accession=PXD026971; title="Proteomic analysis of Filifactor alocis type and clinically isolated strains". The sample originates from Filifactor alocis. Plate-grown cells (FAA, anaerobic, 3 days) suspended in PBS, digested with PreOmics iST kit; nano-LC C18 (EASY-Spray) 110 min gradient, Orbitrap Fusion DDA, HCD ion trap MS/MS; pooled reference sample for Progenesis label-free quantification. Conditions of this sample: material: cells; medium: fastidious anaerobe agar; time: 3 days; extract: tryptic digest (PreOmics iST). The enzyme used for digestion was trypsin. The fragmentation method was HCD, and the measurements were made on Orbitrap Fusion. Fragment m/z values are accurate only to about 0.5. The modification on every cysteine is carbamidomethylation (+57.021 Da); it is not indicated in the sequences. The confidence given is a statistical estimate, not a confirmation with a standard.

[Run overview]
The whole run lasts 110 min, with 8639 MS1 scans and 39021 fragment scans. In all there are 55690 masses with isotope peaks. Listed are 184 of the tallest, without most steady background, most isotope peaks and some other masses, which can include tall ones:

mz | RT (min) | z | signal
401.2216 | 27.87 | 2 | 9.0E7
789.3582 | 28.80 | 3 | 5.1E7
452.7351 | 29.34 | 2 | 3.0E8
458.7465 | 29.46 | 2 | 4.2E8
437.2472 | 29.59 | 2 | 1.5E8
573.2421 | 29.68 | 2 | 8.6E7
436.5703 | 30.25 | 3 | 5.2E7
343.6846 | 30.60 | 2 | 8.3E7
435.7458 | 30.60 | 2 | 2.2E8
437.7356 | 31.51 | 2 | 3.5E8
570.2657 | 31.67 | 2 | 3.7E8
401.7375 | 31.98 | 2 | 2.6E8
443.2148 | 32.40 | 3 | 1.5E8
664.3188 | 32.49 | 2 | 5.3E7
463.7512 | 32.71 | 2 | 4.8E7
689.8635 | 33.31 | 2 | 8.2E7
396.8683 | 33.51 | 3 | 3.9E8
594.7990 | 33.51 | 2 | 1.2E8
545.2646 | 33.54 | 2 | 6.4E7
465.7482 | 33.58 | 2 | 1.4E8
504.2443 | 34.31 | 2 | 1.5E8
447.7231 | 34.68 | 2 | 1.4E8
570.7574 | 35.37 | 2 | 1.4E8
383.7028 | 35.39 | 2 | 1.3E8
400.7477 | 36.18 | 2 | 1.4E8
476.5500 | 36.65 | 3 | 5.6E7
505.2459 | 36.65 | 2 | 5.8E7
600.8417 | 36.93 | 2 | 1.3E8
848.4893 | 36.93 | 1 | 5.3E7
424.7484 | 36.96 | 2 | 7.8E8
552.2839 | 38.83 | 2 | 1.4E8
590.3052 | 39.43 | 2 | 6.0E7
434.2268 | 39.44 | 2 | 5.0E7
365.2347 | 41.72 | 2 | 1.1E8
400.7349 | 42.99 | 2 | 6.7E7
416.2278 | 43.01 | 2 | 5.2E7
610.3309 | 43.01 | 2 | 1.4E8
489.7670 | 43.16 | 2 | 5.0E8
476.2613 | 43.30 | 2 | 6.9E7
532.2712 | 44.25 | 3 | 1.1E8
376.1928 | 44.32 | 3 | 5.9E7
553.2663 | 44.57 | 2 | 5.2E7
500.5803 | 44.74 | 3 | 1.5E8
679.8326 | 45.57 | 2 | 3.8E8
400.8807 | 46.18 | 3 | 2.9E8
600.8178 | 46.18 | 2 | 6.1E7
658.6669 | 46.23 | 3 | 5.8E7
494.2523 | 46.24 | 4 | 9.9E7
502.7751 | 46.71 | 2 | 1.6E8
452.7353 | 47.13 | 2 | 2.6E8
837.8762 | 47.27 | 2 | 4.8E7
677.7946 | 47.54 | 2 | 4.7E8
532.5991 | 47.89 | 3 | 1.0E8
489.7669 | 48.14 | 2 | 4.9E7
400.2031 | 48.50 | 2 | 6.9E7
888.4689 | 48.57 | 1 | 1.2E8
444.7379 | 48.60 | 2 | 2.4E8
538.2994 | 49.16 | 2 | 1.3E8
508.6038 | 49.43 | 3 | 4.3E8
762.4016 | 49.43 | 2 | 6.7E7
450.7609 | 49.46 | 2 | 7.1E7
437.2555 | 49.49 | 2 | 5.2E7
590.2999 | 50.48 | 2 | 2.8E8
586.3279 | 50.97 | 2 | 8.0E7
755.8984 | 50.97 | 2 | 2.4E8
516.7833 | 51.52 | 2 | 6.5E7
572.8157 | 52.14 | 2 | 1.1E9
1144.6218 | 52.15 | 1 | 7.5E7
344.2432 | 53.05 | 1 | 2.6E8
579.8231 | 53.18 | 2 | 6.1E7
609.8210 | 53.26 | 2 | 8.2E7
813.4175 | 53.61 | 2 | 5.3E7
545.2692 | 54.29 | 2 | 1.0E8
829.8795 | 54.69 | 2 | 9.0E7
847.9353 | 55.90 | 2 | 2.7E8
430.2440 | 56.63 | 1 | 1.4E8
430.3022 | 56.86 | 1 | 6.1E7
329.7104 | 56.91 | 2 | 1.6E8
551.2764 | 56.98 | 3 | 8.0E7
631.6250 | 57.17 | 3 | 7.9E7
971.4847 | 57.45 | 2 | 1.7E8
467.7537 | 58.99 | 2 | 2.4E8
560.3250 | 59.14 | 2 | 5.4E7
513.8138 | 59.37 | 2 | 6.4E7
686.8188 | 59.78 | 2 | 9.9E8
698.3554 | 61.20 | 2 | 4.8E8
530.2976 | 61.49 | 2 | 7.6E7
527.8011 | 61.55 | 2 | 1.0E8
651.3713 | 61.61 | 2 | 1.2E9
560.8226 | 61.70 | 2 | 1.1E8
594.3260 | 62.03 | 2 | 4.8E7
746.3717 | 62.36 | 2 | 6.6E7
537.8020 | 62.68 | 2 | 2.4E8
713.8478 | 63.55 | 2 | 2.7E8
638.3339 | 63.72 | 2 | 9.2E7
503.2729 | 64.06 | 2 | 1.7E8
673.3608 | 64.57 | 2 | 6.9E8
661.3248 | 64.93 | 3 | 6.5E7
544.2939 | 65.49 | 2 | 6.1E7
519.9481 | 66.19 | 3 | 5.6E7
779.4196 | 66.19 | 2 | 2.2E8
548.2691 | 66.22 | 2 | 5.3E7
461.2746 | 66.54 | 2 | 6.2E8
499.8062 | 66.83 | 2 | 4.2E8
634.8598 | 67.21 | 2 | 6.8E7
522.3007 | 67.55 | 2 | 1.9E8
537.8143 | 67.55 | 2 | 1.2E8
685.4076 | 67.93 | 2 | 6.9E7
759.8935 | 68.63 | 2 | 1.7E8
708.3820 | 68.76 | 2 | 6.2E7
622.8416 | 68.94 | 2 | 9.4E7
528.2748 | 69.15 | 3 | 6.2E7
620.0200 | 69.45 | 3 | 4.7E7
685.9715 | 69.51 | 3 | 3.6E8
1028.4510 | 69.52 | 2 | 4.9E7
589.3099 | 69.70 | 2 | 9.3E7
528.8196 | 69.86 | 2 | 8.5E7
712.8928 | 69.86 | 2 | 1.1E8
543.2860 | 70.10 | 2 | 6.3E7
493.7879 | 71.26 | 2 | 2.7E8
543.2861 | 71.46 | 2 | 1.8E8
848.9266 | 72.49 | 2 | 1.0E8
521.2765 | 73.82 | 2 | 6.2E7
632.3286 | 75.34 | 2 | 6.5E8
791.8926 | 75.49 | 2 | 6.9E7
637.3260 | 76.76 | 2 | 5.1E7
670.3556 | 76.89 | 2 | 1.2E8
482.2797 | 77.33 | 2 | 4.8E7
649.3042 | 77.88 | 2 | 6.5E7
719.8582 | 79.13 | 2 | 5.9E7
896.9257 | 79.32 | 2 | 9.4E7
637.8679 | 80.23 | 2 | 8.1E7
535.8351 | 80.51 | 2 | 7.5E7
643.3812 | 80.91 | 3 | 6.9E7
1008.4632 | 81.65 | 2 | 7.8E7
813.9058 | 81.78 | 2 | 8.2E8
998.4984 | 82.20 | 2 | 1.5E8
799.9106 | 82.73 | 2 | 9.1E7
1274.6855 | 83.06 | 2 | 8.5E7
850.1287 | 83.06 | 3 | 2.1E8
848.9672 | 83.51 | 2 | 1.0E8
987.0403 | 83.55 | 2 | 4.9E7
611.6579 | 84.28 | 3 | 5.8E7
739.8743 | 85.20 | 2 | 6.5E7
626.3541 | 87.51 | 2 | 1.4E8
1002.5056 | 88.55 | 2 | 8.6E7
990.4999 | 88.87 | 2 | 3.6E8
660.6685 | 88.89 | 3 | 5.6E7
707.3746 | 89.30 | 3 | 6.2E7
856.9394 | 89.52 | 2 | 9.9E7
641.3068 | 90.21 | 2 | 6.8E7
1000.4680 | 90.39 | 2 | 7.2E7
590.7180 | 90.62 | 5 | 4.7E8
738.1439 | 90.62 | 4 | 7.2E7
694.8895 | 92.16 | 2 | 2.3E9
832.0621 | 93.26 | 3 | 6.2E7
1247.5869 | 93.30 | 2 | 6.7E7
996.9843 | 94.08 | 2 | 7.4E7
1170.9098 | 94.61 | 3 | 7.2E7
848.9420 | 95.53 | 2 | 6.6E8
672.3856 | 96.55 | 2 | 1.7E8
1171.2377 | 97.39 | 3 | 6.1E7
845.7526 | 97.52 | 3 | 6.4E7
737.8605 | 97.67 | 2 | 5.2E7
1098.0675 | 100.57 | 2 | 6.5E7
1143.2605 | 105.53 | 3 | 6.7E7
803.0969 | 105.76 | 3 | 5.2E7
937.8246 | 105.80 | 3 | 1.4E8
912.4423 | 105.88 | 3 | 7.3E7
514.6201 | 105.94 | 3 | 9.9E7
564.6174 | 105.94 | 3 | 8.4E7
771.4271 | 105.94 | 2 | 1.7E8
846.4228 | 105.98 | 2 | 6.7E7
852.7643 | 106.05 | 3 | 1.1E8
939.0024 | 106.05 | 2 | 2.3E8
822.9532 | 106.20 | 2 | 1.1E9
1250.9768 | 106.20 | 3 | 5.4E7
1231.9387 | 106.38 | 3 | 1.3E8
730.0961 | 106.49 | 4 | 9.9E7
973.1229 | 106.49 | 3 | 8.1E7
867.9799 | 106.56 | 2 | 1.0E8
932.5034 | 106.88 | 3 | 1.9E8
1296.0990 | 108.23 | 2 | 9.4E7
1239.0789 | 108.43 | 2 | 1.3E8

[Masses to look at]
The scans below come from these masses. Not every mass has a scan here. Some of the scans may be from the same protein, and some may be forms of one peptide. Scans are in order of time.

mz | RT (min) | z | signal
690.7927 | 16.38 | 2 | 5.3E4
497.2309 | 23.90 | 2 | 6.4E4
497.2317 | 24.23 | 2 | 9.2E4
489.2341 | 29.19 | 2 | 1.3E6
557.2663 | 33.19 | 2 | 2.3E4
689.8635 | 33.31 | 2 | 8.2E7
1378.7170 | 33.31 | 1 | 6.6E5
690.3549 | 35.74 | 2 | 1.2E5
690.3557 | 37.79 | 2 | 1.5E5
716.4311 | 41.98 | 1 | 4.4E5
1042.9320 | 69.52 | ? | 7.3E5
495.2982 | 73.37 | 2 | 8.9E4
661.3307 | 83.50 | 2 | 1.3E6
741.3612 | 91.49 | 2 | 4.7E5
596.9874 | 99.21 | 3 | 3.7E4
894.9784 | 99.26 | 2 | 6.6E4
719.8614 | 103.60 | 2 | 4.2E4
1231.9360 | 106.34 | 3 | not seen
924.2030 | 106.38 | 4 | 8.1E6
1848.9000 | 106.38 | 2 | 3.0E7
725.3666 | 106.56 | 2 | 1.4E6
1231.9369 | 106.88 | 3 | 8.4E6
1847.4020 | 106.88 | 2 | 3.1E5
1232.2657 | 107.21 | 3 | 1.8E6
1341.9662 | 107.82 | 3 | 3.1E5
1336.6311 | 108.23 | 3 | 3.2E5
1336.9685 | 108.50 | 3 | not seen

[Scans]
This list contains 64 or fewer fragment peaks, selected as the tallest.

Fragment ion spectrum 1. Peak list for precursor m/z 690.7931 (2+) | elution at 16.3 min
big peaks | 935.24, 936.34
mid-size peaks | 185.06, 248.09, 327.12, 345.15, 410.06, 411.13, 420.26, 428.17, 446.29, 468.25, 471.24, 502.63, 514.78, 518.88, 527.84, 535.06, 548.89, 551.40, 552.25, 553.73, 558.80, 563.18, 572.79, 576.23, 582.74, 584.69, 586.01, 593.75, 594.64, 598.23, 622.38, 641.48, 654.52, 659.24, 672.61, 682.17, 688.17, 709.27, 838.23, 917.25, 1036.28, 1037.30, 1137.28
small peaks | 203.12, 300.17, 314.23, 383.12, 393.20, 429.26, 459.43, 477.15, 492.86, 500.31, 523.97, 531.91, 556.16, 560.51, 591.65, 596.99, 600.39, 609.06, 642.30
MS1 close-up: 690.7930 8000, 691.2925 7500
Ion assignments: {"248.09": "y2", "420.26": "y4", "535.06": "y5", "709.27": "y7", "838.23": "y8", "935.24": "y9", "468.25": "y9²⁺", "1036.28": "y10", "518.88": "y10²⁺", "1137.28": "y11", "446.29": "b5", "917.25": "y9-H2O", "327.12": "b4-H2O", "428.17": "b5-H2O", "429.26": "b5-H2O M+1", "936.34": "y9 M+1", "1037.30": "y10 M+1"}
Top candidate: GGETTPESSDGDTK - 99%
Protein: TRAP transporter solute receptor, TAXI family (HMPREF0389_00704, D6GPT1)

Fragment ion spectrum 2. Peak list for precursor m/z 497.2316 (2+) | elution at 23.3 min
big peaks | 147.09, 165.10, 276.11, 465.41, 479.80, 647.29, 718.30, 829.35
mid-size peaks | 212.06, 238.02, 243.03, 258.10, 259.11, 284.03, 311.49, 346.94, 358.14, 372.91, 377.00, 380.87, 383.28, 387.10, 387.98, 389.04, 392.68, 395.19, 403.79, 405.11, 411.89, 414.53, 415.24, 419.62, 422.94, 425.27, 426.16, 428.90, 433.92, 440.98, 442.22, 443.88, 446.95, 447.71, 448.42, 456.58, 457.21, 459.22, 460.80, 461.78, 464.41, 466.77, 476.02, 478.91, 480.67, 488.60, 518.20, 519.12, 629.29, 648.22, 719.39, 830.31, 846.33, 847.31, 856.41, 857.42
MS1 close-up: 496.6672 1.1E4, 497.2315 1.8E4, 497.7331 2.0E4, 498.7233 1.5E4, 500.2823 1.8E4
Ion assignments: {"147.09": "y1", "405.11": "y3", "518.20": "y4", "647.29": "y5", "718.30": "y6", "846.33": "y7", "847.31": "b7", "387.10": "y3-H2O", "629.29": "y5-H2O", "258.10": "b2-H2O or y2-H2O", "276.11": "y2 or b2", "829.35": "b7-H2O or y7-NH3", "387.98": "y3-H2O M+1", "519.12": "y4 M+1", "648.22": "y5 M+1", "719.39": "y6 M+1"}
Top candidate: M[+15.9949]QAELEEK - 99%
Protein: Nucleoid-associated protein HMPREF0389_01436 (HMPREF0389_01436, D6GTJ8)

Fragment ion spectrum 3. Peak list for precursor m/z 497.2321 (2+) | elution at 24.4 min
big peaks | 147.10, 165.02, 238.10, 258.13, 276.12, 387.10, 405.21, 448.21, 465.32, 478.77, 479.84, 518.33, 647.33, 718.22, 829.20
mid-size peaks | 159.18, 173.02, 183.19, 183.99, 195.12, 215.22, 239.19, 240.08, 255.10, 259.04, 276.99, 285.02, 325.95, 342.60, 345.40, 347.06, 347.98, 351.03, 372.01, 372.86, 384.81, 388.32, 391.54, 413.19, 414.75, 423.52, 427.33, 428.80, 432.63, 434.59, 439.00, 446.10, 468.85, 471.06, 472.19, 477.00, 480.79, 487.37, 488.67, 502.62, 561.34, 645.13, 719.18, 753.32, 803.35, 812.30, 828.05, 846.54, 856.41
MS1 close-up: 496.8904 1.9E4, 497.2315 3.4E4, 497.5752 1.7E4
The same precursor as scan 2. Shared peaks include scan 2's y1, y3, y4, y5 and y7.
Ion assignments: {"147.10": "y1", "405.21": "y3", "518.33": "y4", "647.33": "y5", "846.54": "y7", "347.06": "b3", "258.13": "b2-H2O", "276.12": "y2 or b2", "718.22": "y6 or b6"}
Top candidate: M[+15.9949]QAELEEK - 99%
Protein: Nucleoid-associated protein HMPREF0389_01436 (HMPREF0389_01436, D6GTJ8)

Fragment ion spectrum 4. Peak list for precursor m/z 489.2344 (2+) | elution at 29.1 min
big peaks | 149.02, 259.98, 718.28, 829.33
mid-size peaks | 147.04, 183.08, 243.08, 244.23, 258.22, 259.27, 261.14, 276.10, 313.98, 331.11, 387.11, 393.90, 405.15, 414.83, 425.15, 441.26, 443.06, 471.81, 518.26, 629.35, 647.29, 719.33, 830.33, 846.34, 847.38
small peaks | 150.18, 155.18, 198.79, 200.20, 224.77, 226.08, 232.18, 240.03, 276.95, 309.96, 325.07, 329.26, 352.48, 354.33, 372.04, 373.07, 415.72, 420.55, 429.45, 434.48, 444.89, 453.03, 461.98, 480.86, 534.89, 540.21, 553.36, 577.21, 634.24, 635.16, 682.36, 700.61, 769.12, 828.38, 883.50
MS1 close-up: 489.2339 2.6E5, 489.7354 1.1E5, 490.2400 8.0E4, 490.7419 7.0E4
Compared with scan 2, this peptide measures about 15.99 Da lighter. Shared peaks include scan 2's y1, y3, y4, y5, y6 and y7.
Ion assignments: {"147.04": "y1", "276.10": "y2", "405.15": "y3", "518.26": "y4", "647.29": "y5", "718.28": "y6", "846.34": "y7", "259.98": "b2", "331.11": "b3", "387.11": "y3-H2O", "629.35": "y5-H2O", "828.38": "y7-H2O", "829.33": "y7-NH3", "414.83": "y7-H2O²⁺", "243.08": "b2-NH3", "313.98": "b3-NH3", "443.06": "b4-NH3", "719.33": "y6 M+1", "830.33": "y7-NH3 M+1", "847.38": "y7 M+1"}
Top candidate: MQAELEEK - 99%
Protein: Nucleoid-associated protein HMPREF0389_01436 (HMPREF0389_01436, D6GTJ8)

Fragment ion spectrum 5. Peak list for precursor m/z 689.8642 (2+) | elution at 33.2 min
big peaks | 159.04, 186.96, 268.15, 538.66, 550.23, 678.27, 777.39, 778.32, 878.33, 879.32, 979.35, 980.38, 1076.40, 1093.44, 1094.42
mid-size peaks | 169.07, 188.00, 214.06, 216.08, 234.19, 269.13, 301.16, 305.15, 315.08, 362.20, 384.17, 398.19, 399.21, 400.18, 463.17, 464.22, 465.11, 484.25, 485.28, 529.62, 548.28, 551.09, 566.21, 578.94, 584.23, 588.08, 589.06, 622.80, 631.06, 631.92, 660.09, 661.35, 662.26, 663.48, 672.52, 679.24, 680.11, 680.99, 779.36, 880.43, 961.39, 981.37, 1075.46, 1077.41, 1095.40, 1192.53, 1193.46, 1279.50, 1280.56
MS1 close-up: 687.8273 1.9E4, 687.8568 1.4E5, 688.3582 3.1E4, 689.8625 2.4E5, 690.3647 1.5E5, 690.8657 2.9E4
Ion assignments: {"234.19": "y2", "305.15": "y3", "362.20": "y4", "463.17": "y5", "550.23": "y6", "678.27": "y7", "777.39": "y8", "878.33": "y9", "979.35": "y10", "1093.44": "y11", "1192.53": "y12", "1279.50": "y13", "186.96": "b2", "400.18": "b4", "216.08": "y2-H2O", "961.39": "y10-H2O", "1075.46": "y11-H2O", "169.07": "b2-H2O", "268.15": "b3-H2O", "484.25": "b5-NH3", "584.23": "b6-H2O", "159.04": "a2", "680.99": "prec-H2O²⁺", "551.09": "y6 M+1", "679.24": "y7 M+1", "778.32": "y8 M+1", "879.32": "y9 M+1", "980.38": "y10 M+1", "1094.42": "y11 M+1", "1280.56": "y13 M+1"}
Top candidate: VSVNTTVQSTGASK - 99%
Protein: TRAP transporter solute receptor, TAXI family (HMPREF0389_00704, D6GPT1)

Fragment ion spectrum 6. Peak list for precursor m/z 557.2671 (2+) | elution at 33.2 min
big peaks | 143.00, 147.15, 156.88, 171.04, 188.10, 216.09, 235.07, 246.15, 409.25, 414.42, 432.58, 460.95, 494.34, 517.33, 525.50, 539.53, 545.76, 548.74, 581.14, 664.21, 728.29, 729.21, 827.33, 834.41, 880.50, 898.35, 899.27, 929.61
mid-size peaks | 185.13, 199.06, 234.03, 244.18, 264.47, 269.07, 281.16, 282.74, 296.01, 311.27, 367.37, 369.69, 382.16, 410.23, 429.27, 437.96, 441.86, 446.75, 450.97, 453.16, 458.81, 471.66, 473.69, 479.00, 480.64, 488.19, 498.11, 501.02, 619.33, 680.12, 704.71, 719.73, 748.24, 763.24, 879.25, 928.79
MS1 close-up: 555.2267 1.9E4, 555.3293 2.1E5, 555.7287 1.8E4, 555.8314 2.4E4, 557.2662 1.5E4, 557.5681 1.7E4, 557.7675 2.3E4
Ion assignments: {"147.15": "y1", "246.15": "y2", "581.14": "y5", "728.29": "y6", "827.33": "y7", "414.42": "y7²⁺", "898.35": "y8", "216.09": "b2", "199.06": "b2-NH3", "269.07": "b3-H2O", "188.10": "a2"}
Top candidate: NTAVM[+15.9949]YGDVK - 80%
Protein: Large ribosomal subunit assembly factor BipA (typA, D6GS48), if the peptide is right

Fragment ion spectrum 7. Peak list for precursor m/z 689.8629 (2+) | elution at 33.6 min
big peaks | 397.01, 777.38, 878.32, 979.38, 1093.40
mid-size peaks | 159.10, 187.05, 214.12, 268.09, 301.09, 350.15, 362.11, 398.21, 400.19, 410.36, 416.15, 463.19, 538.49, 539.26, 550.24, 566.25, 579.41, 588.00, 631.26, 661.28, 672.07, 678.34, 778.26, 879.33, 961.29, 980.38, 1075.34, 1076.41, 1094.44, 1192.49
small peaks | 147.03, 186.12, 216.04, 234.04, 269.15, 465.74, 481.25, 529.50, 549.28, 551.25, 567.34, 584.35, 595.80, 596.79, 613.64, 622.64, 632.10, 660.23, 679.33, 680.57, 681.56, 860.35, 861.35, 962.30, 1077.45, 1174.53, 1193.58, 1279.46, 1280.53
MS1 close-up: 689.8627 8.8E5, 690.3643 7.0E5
The same precursor as scan 5 and at about the same time. Recurring here: scan 5's y6, y7, y8, y9, y10, y11, y12 and y13.
Ion assignments: {"147.03": "y1", "234.04": "y2", "362.11": "y4", "463.19": "y5", "550.24": "y6", "678.34": "y7", "777.38": "y8", "878.32": "y9", "979.38": "y10", "1093.40": "y11", "1192.49": "y12", "1279.46": "y13", "187.05": "b2", "400.19": "b4", "216.04": "y2-H2O", "660.23": "y7-H2O", "661.28": "y7-NH3", "860.35": "y9-H2O", "1075.34": "y11-H2O", "1076.41": "y11-NH3", "538.49": "y11-H2O²⁺", "1174.53": "y12-H2O", "588.00": "y12-H2O²⁺", "268.09": "b3-H2O", "584.35": "b6-H2O", "159.10": "a2", "551.25": "y6 M+1", "679.33": "y7 M+1", "778.26": "y8 M+1", "879.33": "y9 M+1", "980.38": "y10 M+1", "1077.45": "y11-NH3 M+1", "1094.44": "y11 M+1", "1193.58": "y12 M+1", "1280.53": "y13 M+1"}
Top candidate: VSVNTTVQSTGASK - 99%
Protein: TRAP transporter solute receptor, TAXI family (HMPREF0389_00704, D6GPT1)

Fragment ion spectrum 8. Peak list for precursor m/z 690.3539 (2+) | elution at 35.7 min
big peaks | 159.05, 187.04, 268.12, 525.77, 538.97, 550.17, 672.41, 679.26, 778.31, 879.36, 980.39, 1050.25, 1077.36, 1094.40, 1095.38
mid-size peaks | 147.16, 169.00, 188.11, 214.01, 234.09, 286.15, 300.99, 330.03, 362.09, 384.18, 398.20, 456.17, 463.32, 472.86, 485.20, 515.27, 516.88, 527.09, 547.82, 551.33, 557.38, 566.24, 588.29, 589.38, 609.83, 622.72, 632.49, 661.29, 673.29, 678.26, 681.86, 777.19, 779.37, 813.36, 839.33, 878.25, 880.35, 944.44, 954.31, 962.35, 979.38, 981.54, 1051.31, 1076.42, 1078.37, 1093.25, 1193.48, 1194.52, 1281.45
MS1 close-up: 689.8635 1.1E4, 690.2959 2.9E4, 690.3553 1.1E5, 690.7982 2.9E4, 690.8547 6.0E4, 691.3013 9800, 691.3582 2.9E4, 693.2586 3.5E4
Relative to scan 5, this peptide measures about 0.98 Da heavier. The peaks in common include scan 5's b2, y2, y4 and y6.
Ion assignments: {"147.16": "y1", "234.09": "y2", "362.09": "y4", "550.17": "y6", "679.26": "y7", "778.31": "y8", "879.36": "y9", "980.39": "y10", "1094.40": "y11", "547.82": "y11²⁺", "1193.48": "y12", "187.04": "b2", "286.15": "b3", "962.35": "y10-H2O", "1076.42": "y11-H2O", "169.00": "b2-H2O", "268.12": "b3-H2O", "813.36": "b8-NH3", "159.05": "a2", "551.33": "y6 M+1", "779.37": "y8 M+1", "880.35": "y9 M+1", "981.54": "y10 M+1", "1095.38": "y11 M+1", "1194.52": "y12 M+1"}
Top candidate: VSVNTTVQ[+0.9840]STGASK - 90%; alternatively VSVN[+0.9840]TTVQSTGASK - 5%
Protein: TRAP transporter solute receptor, TAXI family (HMPREF0389_00704, D6GPT1)

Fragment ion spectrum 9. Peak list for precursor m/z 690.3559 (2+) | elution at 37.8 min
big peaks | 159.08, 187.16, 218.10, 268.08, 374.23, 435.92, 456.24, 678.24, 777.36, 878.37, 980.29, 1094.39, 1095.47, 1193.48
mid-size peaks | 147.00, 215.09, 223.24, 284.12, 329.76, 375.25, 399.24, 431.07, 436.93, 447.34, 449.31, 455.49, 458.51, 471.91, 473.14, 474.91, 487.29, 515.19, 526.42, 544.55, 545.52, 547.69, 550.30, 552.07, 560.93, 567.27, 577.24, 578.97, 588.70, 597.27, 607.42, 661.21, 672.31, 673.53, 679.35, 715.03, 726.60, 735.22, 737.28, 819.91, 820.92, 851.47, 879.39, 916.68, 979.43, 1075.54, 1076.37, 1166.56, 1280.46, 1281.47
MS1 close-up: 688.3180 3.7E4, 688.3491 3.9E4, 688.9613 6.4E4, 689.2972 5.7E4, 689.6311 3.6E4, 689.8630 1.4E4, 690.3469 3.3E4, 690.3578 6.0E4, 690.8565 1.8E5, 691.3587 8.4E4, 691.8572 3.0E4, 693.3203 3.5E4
The same precursor as scan 8, but 2 min later. A modification may sit on another residue here, which would move the fragments between the two sites. The peaks in common include that scan's b2, y1, y6, y11, y11²⁺ and y12.
Ion assignments: {"147.00": "y1", "550.30": "y6", "678.24": "y7", "777.36": "y8", "878.37": "y9", "979.43": "y10", "1094.39": "y11", "547.69": "y11²⁺", "1193.48": "y12", "597.27": "y12²⁺", "1280.46": "y13", "187.16": "b2", "1075.54": "b11", "661.21": "y7-NH3", "268.08": "b3-H2O", "159.08": "a2", "679.35": "y7 M+1", "879.39": "y9 M+1", "1076.37": "b11 M+1", "1095.47": "y11 M+1", "1281.47": "y13 M+1"}
Top candidate: VSVN[+0.9840]TTVQSTGASK - 98%
Protein: TRAP transporter solute receptor, TAXI family (HMPREF0389_00704, D6GPT1)

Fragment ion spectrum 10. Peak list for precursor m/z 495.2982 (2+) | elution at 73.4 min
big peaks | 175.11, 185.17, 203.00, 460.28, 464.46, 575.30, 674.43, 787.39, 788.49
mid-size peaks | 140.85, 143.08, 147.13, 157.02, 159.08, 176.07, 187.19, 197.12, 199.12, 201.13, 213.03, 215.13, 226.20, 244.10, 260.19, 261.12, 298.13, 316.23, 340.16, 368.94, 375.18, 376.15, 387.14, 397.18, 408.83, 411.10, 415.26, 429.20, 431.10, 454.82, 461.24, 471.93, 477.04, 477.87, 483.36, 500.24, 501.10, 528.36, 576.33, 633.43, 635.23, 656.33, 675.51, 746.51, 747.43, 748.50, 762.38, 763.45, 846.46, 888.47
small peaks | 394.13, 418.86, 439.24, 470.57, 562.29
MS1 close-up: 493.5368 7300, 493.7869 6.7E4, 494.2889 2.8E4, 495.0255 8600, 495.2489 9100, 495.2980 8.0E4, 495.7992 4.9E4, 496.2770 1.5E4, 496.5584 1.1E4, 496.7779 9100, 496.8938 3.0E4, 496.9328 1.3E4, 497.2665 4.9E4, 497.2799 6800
Ion assignments: {"147.13": "y1", "260.19": "y2", "460.28": "y4", "575.30": "y5", "674.43": "y6", "787.39": "y7", "888.47": "y8", "203.00": "b2", "316.23": "b3", "415.26": "b4", "656.33": "y6-H2O", "298.13": "b3-H2O", "397.18": "b4-H2O", "175.11": "a2", "461.24": "y4 M+1", "576.33": "y5 M+1", "675.51": "y6 M+1", "788.49": "y7 M+1"}
Top candidate: TTLVDSLLK - 99%
Protein: Large ribosomal subunit assembly factor BipA (typA, D6GS48)

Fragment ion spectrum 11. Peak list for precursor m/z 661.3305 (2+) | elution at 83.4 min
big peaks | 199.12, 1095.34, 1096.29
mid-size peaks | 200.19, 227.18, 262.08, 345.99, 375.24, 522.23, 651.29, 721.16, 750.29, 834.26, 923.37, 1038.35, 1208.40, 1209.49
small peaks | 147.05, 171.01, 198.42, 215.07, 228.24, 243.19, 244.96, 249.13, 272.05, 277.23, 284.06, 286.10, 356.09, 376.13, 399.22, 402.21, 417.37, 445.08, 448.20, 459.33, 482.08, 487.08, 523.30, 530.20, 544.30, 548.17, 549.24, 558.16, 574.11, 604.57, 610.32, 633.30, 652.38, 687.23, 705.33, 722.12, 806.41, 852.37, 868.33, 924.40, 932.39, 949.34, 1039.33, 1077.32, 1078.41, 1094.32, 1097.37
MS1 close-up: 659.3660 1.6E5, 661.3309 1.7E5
Ion assignments: none
Top candidate: unknown

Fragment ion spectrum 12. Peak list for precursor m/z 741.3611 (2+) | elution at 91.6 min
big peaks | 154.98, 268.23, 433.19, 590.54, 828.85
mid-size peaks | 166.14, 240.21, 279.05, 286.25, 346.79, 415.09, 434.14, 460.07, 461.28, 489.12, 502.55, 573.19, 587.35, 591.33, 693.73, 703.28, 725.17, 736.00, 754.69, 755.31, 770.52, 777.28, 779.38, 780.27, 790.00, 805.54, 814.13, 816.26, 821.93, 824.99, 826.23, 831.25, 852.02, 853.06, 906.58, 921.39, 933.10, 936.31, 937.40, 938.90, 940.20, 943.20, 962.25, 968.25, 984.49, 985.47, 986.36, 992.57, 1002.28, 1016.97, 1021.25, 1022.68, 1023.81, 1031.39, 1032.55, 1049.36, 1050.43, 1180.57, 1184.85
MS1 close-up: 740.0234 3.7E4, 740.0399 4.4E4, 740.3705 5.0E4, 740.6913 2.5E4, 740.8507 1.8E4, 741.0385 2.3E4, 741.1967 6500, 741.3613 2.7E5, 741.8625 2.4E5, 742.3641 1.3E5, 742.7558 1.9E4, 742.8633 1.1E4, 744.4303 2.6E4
Ion assignments: {"166.14": "y1", "279.05": "y2", "433.19": "y4", "921.39": "y9", "460.07": "b4", "936.31": "b9", "1049.36": "b10", "415.09": "y4-H2O", "1031.39": "b10-H2O", "434.14": "y4 M+1", "1050.43": "b10 M+1"}
Top candidate: M[+15.9949]AQLTGGM[+15.9949]NIPGLF - 99%
Protein: Nucleoid-associated protein HMPREF0389_01436 (HMPREF0389_01436, D6GTJ8)

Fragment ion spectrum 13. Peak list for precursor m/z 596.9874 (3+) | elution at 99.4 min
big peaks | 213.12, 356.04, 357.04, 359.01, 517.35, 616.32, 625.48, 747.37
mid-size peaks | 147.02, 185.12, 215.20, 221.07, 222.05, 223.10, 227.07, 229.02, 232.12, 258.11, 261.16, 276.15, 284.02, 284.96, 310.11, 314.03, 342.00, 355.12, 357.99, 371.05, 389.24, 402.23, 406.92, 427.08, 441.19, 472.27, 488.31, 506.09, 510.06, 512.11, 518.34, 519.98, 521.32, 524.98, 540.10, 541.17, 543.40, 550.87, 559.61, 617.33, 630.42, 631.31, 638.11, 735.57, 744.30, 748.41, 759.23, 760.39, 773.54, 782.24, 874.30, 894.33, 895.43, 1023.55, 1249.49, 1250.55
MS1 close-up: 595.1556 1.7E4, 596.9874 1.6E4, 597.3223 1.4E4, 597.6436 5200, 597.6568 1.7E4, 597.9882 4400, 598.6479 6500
Ion assignments: {"147.02": "y1", "276.15": "y2", "389.24": "y3", "488.31": "y4", "616.32": "y6", "747.37": "y7", "894.33": "y8", "1023.55": "y9", "1249.49": "y11", "625.48": "y11²⁺", "213.12": "b2", "441.19": "b4", "258.11": "y2-H2O", "185.12": "a2", "617.33": "y6 M+1"}
Top candidate: VIIDVPEEFMGAVIEK - 99%
Protein: Large ribosomal subunit assembly factor BipA (typA, D6GS48)

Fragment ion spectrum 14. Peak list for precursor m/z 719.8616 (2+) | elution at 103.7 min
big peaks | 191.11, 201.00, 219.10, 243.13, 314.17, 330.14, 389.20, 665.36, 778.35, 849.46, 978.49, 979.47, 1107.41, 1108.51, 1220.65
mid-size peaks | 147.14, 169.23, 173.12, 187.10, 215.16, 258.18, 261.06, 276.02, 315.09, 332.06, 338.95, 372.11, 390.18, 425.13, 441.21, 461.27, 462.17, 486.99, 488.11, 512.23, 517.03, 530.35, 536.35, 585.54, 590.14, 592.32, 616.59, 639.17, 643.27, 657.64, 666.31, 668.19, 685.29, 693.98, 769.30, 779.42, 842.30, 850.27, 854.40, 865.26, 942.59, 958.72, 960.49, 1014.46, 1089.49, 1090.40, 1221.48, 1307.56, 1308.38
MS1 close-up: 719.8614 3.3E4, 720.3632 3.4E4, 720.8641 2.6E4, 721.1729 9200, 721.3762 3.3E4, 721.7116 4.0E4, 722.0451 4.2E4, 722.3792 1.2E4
Ion assignments: {"147.14": "y1", "276.02": "y2", "389.20": "y3", "536.35": "y4", "665.36": "y5", "778.35": "y6", "849.46": "y7", "425.13": "y7²⁺", "978.49": "y8", "1107.41": "y9", "1220.65": "y10", "1307.56": "y11", "219.10": "b2", "332.06": "b3", "461.27": "b4", "590.14": "b5", "258.18": "y2-H2O", "372.11": "y3-NH3", "960.49": "y8-H2O", "1089.49": "y9-H2O", "201.00": "b2-H2O", "314.17": "b3-H2O", "643.27": "b6-H2O", "191.11": "a2", "666.31": "y5 M+1", "779.42": "y6 M+1", "850.27": "y7 M+1", "979.47": "y8 M+1", "1108.51": "y9 M+1", "1221.48": "y10 M+1", "1308.38": "y11 M+1"}
Top candidate: MSLEEALEFIEK - 99%
Protein: Large ribosomal subunit assembly factor BipA (typA, D6GS48)

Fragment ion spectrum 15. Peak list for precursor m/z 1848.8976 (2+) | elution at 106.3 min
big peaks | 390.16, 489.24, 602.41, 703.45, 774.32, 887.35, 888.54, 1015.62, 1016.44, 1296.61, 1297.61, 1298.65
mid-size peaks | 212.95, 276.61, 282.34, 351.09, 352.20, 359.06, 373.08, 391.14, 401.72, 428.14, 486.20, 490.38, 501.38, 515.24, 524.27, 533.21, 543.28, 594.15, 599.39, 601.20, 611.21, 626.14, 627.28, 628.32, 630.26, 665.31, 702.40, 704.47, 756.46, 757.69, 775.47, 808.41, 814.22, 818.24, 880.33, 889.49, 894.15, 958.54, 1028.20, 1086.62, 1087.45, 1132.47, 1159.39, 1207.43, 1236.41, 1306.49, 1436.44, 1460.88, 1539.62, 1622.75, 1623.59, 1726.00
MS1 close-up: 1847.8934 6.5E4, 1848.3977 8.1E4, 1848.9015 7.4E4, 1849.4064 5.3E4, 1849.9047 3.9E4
Ion assignments: {"390.16": "y3", "489.24": "y4", "602.41": "y5", "703.45": "y6", "774.32": "y7", "887.35": "y8", "958.54": "y9", "1015.62": "y10", "1086.62": "y11", "1296.61": "y13", "1622.75": "y15", "373.08": "b4", "543.28": "b6", "1207.43": "b12", "1306.49": "b13", "756.46": "y7-H2O", "626.14": "b7-H2O", "1436.44": "b14-NH3", "515.24": "a6", "391.14": "y3 M+1", "490.38": "y4 M+1", "775.47": "y7 M+1", "1016.44": "y10 M+1", "1623.59": "y15 M+1"}
Top candidate: AATEGLTNDGNYVFASGGTSGTYYPLAGAIATLVNEK isolated at M+3 - 60%; alternatively AATEGLTN[+0.9840]DGNYVFASGGTSGTYYPLAGAIATLVNEK isolated at M+2 - 15%; alternatively AATEGLTNDGN[+0.9840]YVFASGGTSGTYYPLAGAIATLVNEK isolated at M+2 - 10%
Protein: TRAP transporter solute receptor, TAXI family (HMPREF0389_00704, D6GPT1)

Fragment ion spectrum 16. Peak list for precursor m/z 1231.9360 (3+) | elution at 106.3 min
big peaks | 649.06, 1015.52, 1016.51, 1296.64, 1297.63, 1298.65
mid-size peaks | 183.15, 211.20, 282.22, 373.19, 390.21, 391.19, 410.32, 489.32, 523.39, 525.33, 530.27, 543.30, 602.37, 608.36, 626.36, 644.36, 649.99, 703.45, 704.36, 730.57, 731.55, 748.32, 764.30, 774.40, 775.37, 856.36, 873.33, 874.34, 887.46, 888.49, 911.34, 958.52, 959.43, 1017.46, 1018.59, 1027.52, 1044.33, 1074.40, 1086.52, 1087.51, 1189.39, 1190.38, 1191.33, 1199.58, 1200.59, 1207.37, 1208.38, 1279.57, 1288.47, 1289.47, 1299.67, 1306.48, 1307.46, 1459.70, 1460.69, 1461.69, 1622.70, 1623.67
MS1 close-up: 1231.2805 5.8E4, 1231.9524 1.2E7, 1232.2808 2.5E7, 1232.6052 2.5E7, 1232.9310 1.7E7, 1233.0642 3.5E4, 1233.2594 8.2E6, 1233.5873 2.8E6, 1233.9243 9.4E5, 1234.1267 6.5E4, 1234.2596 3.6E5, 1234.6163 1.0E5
Ion assignments: {"390.21": "y3", "489.32": "y4", "602.37": "y5", "703.45": "y6", "774.40": "y7", "887.46": "y8", "958.52": "y9", "1015.52": "y10", "1086.52": "y11", "1296.64": "y13", "649.06": "y13²⁺", "1459.70": "y14", "730.57": "y14²⁺", "1622.70": "y15", "543.30": "b6", "644.36": "b7", "873.33": "b9", "1044.33": "b11", "1207.37": "b12", "1306.48": "b13", "1279.57": "y13-NH3", "525.33": "b6-H2O", "626.36": "b7-H2O", "856.36": "b9-NH3", "1189.39": "b12-H2O", "1288.47": "b13-H2O", "1289.47": "b13-NH3", "1190.38": "b12-NH3 or b24-H2O²⁺", "391.19": "y3 M+1", "704.36": "y6 M+1", "775.37": "y7 M+1", "888.49": "y8 M+1", "1016.51": "y10 M+1", "1087.51": "y11 M+1", "1208.38": "b12 M+1", "1297.63": "y13 M+1", "1307.46": "b13 M+1", "1623.67": "y15 M+1"}
Top candidate: AATEGLTNDGNYVFASGGTSGTYYPLAGAIATLVNEK - 99%
Protein: TRAP transporter solute receptor, TAXI family (HMPREF0389_00704, D6GPT1)

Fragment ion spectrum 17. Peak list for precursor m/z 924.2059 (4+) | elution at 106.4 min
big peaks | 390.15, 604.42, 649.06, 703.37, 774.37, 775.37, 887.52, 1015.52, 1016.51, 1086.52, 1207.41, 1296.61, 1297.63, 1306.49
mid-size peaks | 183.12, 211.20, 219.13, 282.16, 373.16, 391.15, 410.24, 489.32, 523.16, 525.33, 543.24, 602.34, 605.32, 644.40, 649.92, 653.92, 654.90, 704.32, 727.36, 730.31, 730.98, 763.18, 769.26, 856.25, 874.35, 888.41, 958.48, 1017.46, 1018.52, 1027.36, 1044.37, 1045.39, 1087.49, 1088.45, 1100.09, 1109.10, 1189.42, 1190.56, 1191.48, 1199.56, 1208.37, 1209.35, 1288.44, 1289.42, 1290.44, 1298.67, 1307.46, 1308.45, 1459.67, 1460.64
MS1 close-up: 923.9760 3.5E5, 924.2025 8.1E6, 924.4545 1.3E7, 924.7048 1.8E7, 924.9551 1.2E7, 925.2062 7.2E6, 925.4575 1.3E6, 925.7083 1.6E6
The same neutral mass as scan 16, at another charge and at about the same time. Shared peaks include that scan's y7, y8, y9, y10, y11, y13, y13²⁺ and y14.
Ion assignments: {"390.15": "y3", "489.32": "y4", "602.34": "y5", "703.37": "y6", "774.37": "y7", "887.52": "y8", "958.48": "y9", "1015.52": "y10", "1086.52": "y11", "1296.61": "y13", "649.06": "y13²⁺", "1459.67": "y14", "373.16": "b4", "543.24": "b6", "644.40": "b7", "1044.37": "b11", "1207.41": "b12", "604.42": "b12²⁺", "1306.49": "b13", "653.92": "b13²⁺", "856.25": "b9-NH3", "1189.42": "b12-H2O", "1288.44": "b13-H2O", "1289.42": "b13-NH3", "1109.10": "b23-H2O²⁺", "730.31": "a8 or y14²⁺", "1027.36": "b11-NH3 or b22-H2O²⁺", "1190.56": "b24-H2O²⁺ or b12-NH3", "1199.56": "y12 or b24²⁺", "391.15": "y3 M+1", "704.32": "y6 M+1", "775.37": "y7 M+1", "888.41": "y8 M+1", "1016.51": "y10 M+1", "1045.39": "b11 M+1", "1087.49": "y11 M+1", "1208.37": "b12 M+1", "1290.44": "b13-NH3 M+1", "1297.63": "y13 M+1", "1307.46": "b13 M+1"}
Top candidate: AATEGLTNDGNYVFASGGTSGTYYPLAGAIATLVNEK - 99%
Protein: TRAP transporter solute receptor, TAXI family (HMPREF0389_00704, D6GPT1)

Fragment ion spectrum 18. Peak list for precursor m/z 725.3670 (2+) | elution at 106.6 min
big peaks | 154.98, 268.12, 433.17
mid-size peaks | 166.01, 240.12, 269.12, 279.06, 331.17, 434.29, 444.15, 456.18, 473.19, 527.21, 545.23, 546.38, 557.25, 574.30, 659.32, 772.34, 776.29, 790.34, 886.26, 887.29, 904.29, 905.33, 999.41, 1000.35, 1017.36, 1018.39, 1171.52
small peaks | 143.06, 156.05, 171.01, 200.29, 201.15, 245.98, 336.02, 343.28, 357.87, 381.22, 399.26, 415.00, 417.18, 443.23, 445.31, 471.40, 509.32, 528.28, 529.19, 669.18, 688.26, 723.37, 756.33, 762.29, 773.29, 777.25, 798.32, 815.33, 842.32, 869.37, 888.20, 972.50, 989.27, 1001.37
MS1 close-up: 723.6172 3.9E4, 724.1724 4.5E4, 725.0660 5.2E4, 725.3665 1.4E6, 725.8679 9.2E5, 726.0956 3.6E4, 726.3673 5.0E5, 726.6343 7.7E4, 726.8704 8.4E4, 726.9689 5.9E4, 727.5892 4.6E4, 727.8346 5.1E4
Relative to scan 12, the neutral mass is about 31.99 Da lighter. The peaks in common include scan 12's y1, y2 and y4. Moved by the same mass: that scan's b9 to 904.29, b10 to 1017.36.
Ion assignments: {"166.01": "y1", "279.06": "y2", "336.02": "y3", "433.17": "y4", "546.38": "y5", "331.17": "b3", "444.15": "b4", "545.23": "b5", "659.32": "b7", "790.34": "b8", "904.29": "b9", "1017.36": "b10", "1171.52": "b12", "529.19": "y5-NH3", "527.21": "b5-H2O", "772.34": "b8-H2O", "886.26": "b9-H2O", "999.41": "b10-H2O", "1000.35": "b10-NH3", "574.30": "a6", "762.29": "a8", "434.29": "y4 M+1", "1001.37": "b10-NH3 M+1", "1018.39": "b10 M+1"}
Top candidate: MAQLTGGMNIPGLF - 99%
Protein: Nucleoid-associated protein HMPREF0389_01436 (HMPREF0389_01436, D6GTJ8)

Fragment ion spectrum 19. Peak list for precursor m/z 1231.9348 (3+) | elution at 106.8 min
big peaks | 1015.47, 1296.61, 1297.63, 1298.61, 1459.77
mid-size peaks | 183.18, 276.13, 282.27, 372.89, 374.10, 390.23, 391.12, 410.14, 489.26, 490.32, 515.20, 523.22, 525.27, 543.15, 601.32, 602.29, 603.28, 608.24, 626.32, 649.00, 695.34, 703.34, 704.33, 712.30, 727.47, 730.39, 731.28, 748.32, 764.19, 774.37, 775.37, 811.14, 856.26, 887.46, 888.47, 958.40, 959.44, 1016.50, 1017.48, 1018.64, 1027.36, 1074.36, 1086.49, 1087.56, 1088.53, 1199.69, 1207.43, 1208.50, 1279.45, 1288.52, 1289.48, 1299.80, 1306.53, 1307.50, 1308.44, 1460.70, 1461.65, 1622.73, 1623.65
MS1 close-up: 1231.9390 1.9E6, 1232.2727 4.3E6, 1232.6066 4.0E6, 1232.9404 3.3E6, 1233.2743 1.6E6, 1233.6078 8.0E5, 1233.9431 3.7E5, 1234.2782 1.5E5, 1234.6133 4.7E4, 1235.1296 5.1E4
The same precursor as scan 16. Shared peaks include that scan's y8, y9, y10, y11, y13, y13²⁺, y14 and y15.
Ion assignments: {"276.13": "y2", "390.23": "y3", "489.26": "y4", "602.29": "y5", "703.34": "y6", "774.37": "y7", "887.46": "y8", "958.40": "y9", "1015.47": "y10", "1086.49": "y11", "1199.69": "y12", "1296.61": "y13", "649.00": "y13²⁺", "1459.77": "y14", "1622.73": "y15", "543.15": "b6", "1207.43": "b12", "1306.53": "b13", "525.27": "b6-H2O", "626.32": "b7-H2O", "856.26": "b9-NH3", "1288.52": "b13-H2O", "1289.48": "b13-NH3", "515.20": "a6", "730.39": "y14²⁺ or a8", "391.12": "y3 M+1", "490.32": "y4 M+1", "603.28": "y5 M+1", "704.33": "y6 M+1", "888.47": "y8 M+1", "959.44": "y9 M+1", "1016.50": "y10 M+1", "1087.56": "y11 M+1", "1297.63": "y13 M+1", "1623.65": "y15 M+1"}
Top candidate: AATEGLTNDGNYVFASGGTSGTYYPLAGAIATLVNEK - 99%
Protein: TRAP transporter solute receptor, TAXI family (HMPREF0389_00704, D6GPT1)

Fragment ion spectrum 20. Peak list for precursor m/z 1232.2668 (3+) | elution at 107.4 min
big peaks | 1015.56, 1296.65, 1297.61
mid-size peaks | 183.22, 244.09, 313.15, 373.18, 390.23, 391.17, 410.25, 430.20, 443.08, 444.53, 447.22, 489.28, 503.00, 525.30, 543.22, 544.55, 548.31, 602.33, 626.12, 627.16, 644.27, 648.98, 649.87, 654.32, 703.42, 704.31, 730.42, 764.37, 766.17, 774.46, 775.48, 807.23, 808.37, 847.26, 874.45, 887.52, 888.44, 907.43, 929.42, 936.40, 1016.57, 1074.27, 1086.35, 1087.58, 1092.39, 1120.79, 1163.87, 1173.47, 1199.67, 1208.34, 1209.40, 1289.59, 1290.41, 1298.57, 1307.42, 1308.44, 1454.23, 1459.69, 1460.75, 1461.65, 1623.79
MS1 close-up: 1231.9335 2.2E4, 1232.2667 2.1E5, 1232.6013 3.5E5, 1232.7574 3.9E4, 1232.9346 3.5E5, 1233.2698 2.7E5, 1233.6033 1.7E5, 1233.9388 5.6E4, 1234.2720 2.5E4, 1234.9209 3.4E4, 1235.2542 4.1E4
Relative to scan 17, the neutral mass is about 0.98 Da heavier. Shared peaks include that scan's y6, y7, y8, y10, y11, y13, y13²⁺ and y14.
Ion assignments: {"390.23": "y3", "489.28": "y4", "602.33": "y5", "703.42": "y6", "774.46": "y7", "887.52": "y8", "444.53": "y8²⁺", "1015.56": "y10", "1086.35": "y11", "1199.67": "y12", "1296.65": "y13", "648.98": "y13²⁺", "1459.69": "y14", "730.42": "y14²⁺", "244.09": "b3", "430.20": "b5", "543.22": "b6", "644.27": "b7", "874.45": "b9", "1208.34": "b12", "1307.42": "b13", "525.30": "b6-H2O", "1289.59": "b13-H2O", "1290.41": "b13-NH3", "391.17": "y3 M+1", "704.31": "y6 M+1", "775.48": "y7 M+1", "888.44": "y8 M+1", "1016.57": "y10 M+1", "1209.40": "b12 M+1", "1297.61": "y13 M+1", "1308.44": "b13 M+1"}
Top candidate: AATEGLTN[+0.9840]DGNYVFASGGTSGTYYPLAGAIATLVNEK - 75%; alternatively AATEGLTNDGN[+0.9840]YVFASGGTSGTYYPLAGAIATLVNEK - 20%
Protein: TRAP transporter solute receptor, TAXI family (HMPREF0389_00704, D6GPT1)

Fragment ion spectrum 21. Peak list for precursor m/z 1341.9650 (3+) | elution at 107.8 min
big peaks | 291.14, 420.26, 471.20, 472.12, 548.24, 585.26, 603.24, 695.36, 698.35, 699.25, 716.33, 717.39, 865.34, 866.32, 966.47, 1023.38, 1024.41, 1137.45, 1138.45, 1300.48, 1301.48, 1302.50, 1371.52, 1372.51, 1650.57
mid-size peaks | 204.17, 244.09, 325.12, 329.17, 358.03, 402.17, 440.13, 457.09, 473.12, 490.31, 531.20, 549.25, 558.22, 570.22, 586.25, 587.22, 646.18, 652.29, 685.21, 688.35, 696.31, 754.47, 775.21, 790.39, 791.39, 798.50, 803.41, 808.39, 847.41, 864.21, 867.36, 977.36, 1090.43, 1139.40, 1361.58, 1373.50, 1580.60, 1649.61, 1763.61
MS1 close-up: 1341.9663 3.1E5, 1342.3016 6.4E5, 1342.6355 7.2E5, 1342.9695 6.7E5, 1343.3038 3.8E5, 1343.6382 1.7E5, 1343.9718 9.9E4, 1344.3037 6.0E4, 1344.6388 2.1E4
Ion assignments: {"204.17": "y2", "291.14": "y3", "420.26": "y4", "548.24": "y5", "695.36": "y6", "808.39": "y7", "865.34": "y8", "966.47": "y9", "1023.38": "y10", "1137.45": "y11", "1300.48": "y12", "1371.52": "y13", "1649.61": "y15", "244.09": "b2", "490.31": "b4", "603.24": "b5", "716.33": "b6", "803.41": "b7", "1361.58": "b12", "1580.60": "b28²⁺", "531.20": "y5-NH3", "847.41": "y8-H2O", "325.12": "b3-H2O", "472.12": "b4-H2O", "585.26": "b5-H2O", "698.35": "b6-H2O", "688.35": "a6", "402.17": "y4-H2O or b7²⁺", "790.39": "y7-H2O or b14²⁺", "473.12": "b4-H2O M+1", "549.25": "y5 M+1", "696.31": "y6 M+1", "717.39": "b6 M+1", "866.32": "y8 M+1", "1138.45": "y11 M+1", "1301.48": "y12 M+1", "1372.51": "y13 M+1"}
Top candidate: ENVM[+15.9949]LISQDEADFAIIQNDVLDYAYNGTGLFQESGK - 99%
Protein: TRAP transporter solute receptor, TAXI family (HMPREF0389_00704, D6GPT1)

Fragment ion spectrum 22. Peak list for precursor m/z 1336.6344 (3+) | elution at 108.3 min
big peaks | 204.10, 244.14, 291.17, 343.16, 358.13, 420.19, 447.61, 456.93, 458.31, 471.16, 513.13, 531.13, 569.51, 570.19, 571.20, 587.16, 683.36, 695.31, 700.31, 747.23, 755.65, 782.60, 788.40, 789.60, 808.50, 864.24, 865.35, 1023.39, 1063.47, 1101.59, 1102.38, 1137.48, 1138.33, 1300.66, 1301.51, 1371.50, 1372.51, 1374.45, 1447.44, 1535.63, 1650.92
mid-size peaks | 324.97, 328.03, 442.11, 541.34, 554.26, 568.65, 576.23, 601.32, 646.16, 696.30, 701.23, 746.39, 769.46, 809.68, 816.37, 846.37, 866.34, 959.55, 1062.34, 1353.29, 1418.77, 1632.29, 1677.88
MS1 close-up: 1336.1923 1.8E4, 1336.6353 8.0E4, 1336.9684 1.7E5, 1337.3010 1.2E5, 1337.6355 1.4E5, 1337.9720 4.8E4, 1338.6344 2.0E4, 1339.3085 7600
Relative to scan 21, the neutral mass is about 15.99 Da lighter. Recurring here: scan 21's y4, y6, y7, y8, y10, y11, y12 and y13. Shifted by that mass: scan 21's b5 to 587.16, b6 to 700.31.
Ion assignments: {"204.10": "y2", "291.17": "y3", "420.19": "y4", "695.31": "y6", "808.50": "y7", "865.35": "y8", "1023.39": "y10", "1137.48": "y11", "1300.66": "y12", "1371.50": "y13", "244.14": "b2", "343.16": "b3", "587.16": "b5", "700.31": "b6", "959.55": "b17²⁺", "570.19": "b5-NH3", "683.36": "b6-NH3", "769.46": "b7-H2O", "696.30": "y6 M+1", "701.23": "b6 M+1", "866.34": "y8 M+1", "1138.33": "y11 M+1", "1301.51": "y12 M+1", "1372.51": "y13 M+1"}
Top candidate: ENVMLISQDEADFAIIQNDVLDYAYNGTGLFQESGK - 90%
Protein: TRAP transporter solute receptor, TAXI family (HMPREF0389_00704, D6GPT1)

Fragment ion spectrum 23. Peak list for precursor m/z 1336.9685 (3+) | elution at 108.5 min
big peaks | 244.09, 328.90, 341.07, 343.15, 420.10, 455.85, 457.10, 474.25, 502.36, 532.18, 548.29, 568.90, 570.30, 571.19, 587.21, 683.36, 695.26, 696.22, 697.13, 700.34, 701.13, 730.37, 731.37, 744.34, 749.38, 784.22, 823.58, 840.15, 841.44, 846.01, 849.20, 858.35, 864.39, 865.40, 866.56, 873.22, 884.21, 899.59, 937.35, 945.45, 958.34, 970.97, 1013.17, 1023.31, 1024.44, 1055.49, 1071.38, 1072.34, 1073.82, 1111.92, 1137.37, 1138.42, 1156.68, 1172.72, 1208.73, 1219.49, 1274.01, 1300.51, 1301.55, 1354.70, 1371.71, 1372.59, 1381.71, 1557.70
Ion assignments: {"420.10": "y4", "548.29": "y5", "695.26": "y6", "865.40": "y8", "1023.31": "y10", "1137.37": "y11", "1300.51": "y12", "1371.71": "y13", "244.09": "b2", "343.15": "b3", "587.21": "b5", "700.34": "b6", "1073.82": "b19²⁺", "1354.70": "b24²⁺", "696.22": "y6 M+1", "1024.44": "y10 M+1", "1138.42": "y11 M+1", "1301.55": "y12 M+1"}
Top candidate: ENVMLISQDEADFAIIQNDVLDYAYNGTGLFQESGK isolated at M+1 - 45%; alternatively ENVMLISQDEADFAIIQNDVLDYAYN[+0.9840]GTGLFQESGK - 40%
Protein: TRAP transporter solute receptor, TAXI family (HMPREF0389_00704, D6GPT1)

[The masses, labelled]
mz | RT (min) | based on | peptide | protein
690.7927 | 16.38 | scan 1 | GGETTPESSDGDTK | TRAP transporter solute receptor, TAXI family (D6GPT1)
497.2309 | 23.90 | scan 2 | M[+15.9949]QAELEEK | Nucleoid-associated protein HMPREF0389_01436 (D6GTJ8)
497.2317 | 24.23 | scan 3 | M[+15.9949]QAELEEK | Nucleoid-associated protein HMPREF0389_01436 (D6GTJ8)
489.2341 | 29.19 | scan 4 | MQAELEEK | Nucleoid-associated protein HMPREF0389_01436 (D6GTJ8)
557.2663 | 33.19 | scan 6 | NTAVM[+15.9949]YGDVK (uncertain) | typA, if the peptide is right
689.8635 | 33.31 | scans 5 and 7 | VSVNTTVQSTGASK | TRAP transporter solute receptor, TAXI family (D6GPT1)
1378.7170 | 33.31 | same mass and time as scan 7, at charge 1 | VSVNTTVQSTGASK | TRAP transporter solute receptor, TAXI family (D6GPT1)
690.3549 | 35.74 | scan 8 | VSVNTTVQ[+0.9840]STGASK (site uncertain) | TRAP transporter solute receptor, TAXI family (D6GPT1)
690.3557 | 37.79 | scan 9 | VSVN[+0.9840]TTVQSTGASK | TRAP transporter solute receptor, TAXI family (D6GPT1)
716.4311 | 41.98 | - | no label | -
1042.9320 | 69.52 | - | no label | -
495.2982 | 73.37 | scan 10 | TTLVDSLLK | typA
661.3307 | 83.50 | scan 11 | no label | -
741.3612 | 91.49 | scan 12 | M[+15.9949]AQLTGGM[+15.9949]NIPGLF | Nucleoid-associated protein HMPREF0389_01436 (D6GTJ8)
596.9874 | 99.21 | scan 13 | VIIDVPEEFMGAVIEK | typA
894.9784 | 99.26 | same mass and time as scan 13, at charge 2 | VIIDVPEEFMGAVIEK | typA
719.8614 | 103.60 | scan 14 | MSLEEALEFIEK | typA
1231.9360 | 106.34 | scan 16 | AATEGLTNDGNYVFASGGTSGTYYPLAGAIATLVNEK | TRAP transporter solute receptor, TAXI family (D6GPT1)
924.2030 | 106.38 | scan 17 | AATEGLTNDGNYVFASGGTSGTYYPLAGAIATLVNEK | TRAP transporter solute receptor, TAXI family (D6GPT1)
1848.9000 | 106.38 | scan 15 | AATEGLTNDGNYVFASGGTSGTYYPLAGAIATLVNEK isolated at M+3 (uncertain) | TRAP transporter solute receptor, TAXI family (D6GPT1)
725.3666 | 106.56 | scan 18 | MAQLTGGMNIPGLF | Nucleoid-associated protein HMPREF0389_01436 (D6GTJ8)
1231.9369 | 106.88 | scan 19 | AATEGLTNDGNYVFASGGTSGTYYPLAGAIATLVNEK | TRAP transporter solute receptor, TAXI family (D6GPT1)
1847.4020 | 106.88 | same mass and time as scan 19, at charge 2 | AATEGLTNDGNYVFASGGTSGTYYPLAGAIATLVNEK | TRAP transporter solute receptor, TAXI family (D6GPT1)
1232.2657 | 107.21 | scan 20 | AATEGLTN[+0.9840]DGNYVFASGGTSGTYYPLAGAIATLVNEK (site uncertain) | TRAP transporter solute receptor, TAXI family (D6GPT1)
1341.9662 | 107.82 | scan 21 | ENVM[+15.9949]LISQDEADFAIIQNDVLDYAYNGTGLFQESGK | TRAP transporter solute receptor, TAXI family (D6GPT1)
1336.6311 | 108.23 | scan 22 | ENVMLISQDEADFAIIQNDVLDYAYNGTGLFQESGK | TRAP transporter solute receptor, TAXI family (D6GPT1)
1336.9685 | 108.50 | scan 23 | ENVMLISQDEADFAIIQNDVLDYAYNGTGLFQESGK isolated at M+1 (uncertain) | TRAP transporter solute receptor, TAXI family (D6GPT1)

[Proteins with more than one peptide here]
- Scans 1, 5, 7, 8, 9, 15, 16, 17, 19, 20, 21, 22 and 23: 4 peptides of TRAP transporter solute receptor, TAXI family (HMPREF0389_00704, D6GPT1). These scans cover residues 25-125 of its 337 residues.
- Scans 2, 3, 4, 12 and 18: 2 peptides of Nucleoid-associated protein HMPREF0389_01436 (HMPREF0389_01436, D6GTJ8). These scans cover residues 33-40 and 102-115 of its 115 residues.
- Scans 10, 13 and 14: 3 peptides of Large ribosomal subunit assembly factor BipA (typA, D6GS48). These scans cover residues 27-35, 414-429 and 573-584 of its 615 residues. Scan 6 may belong here too.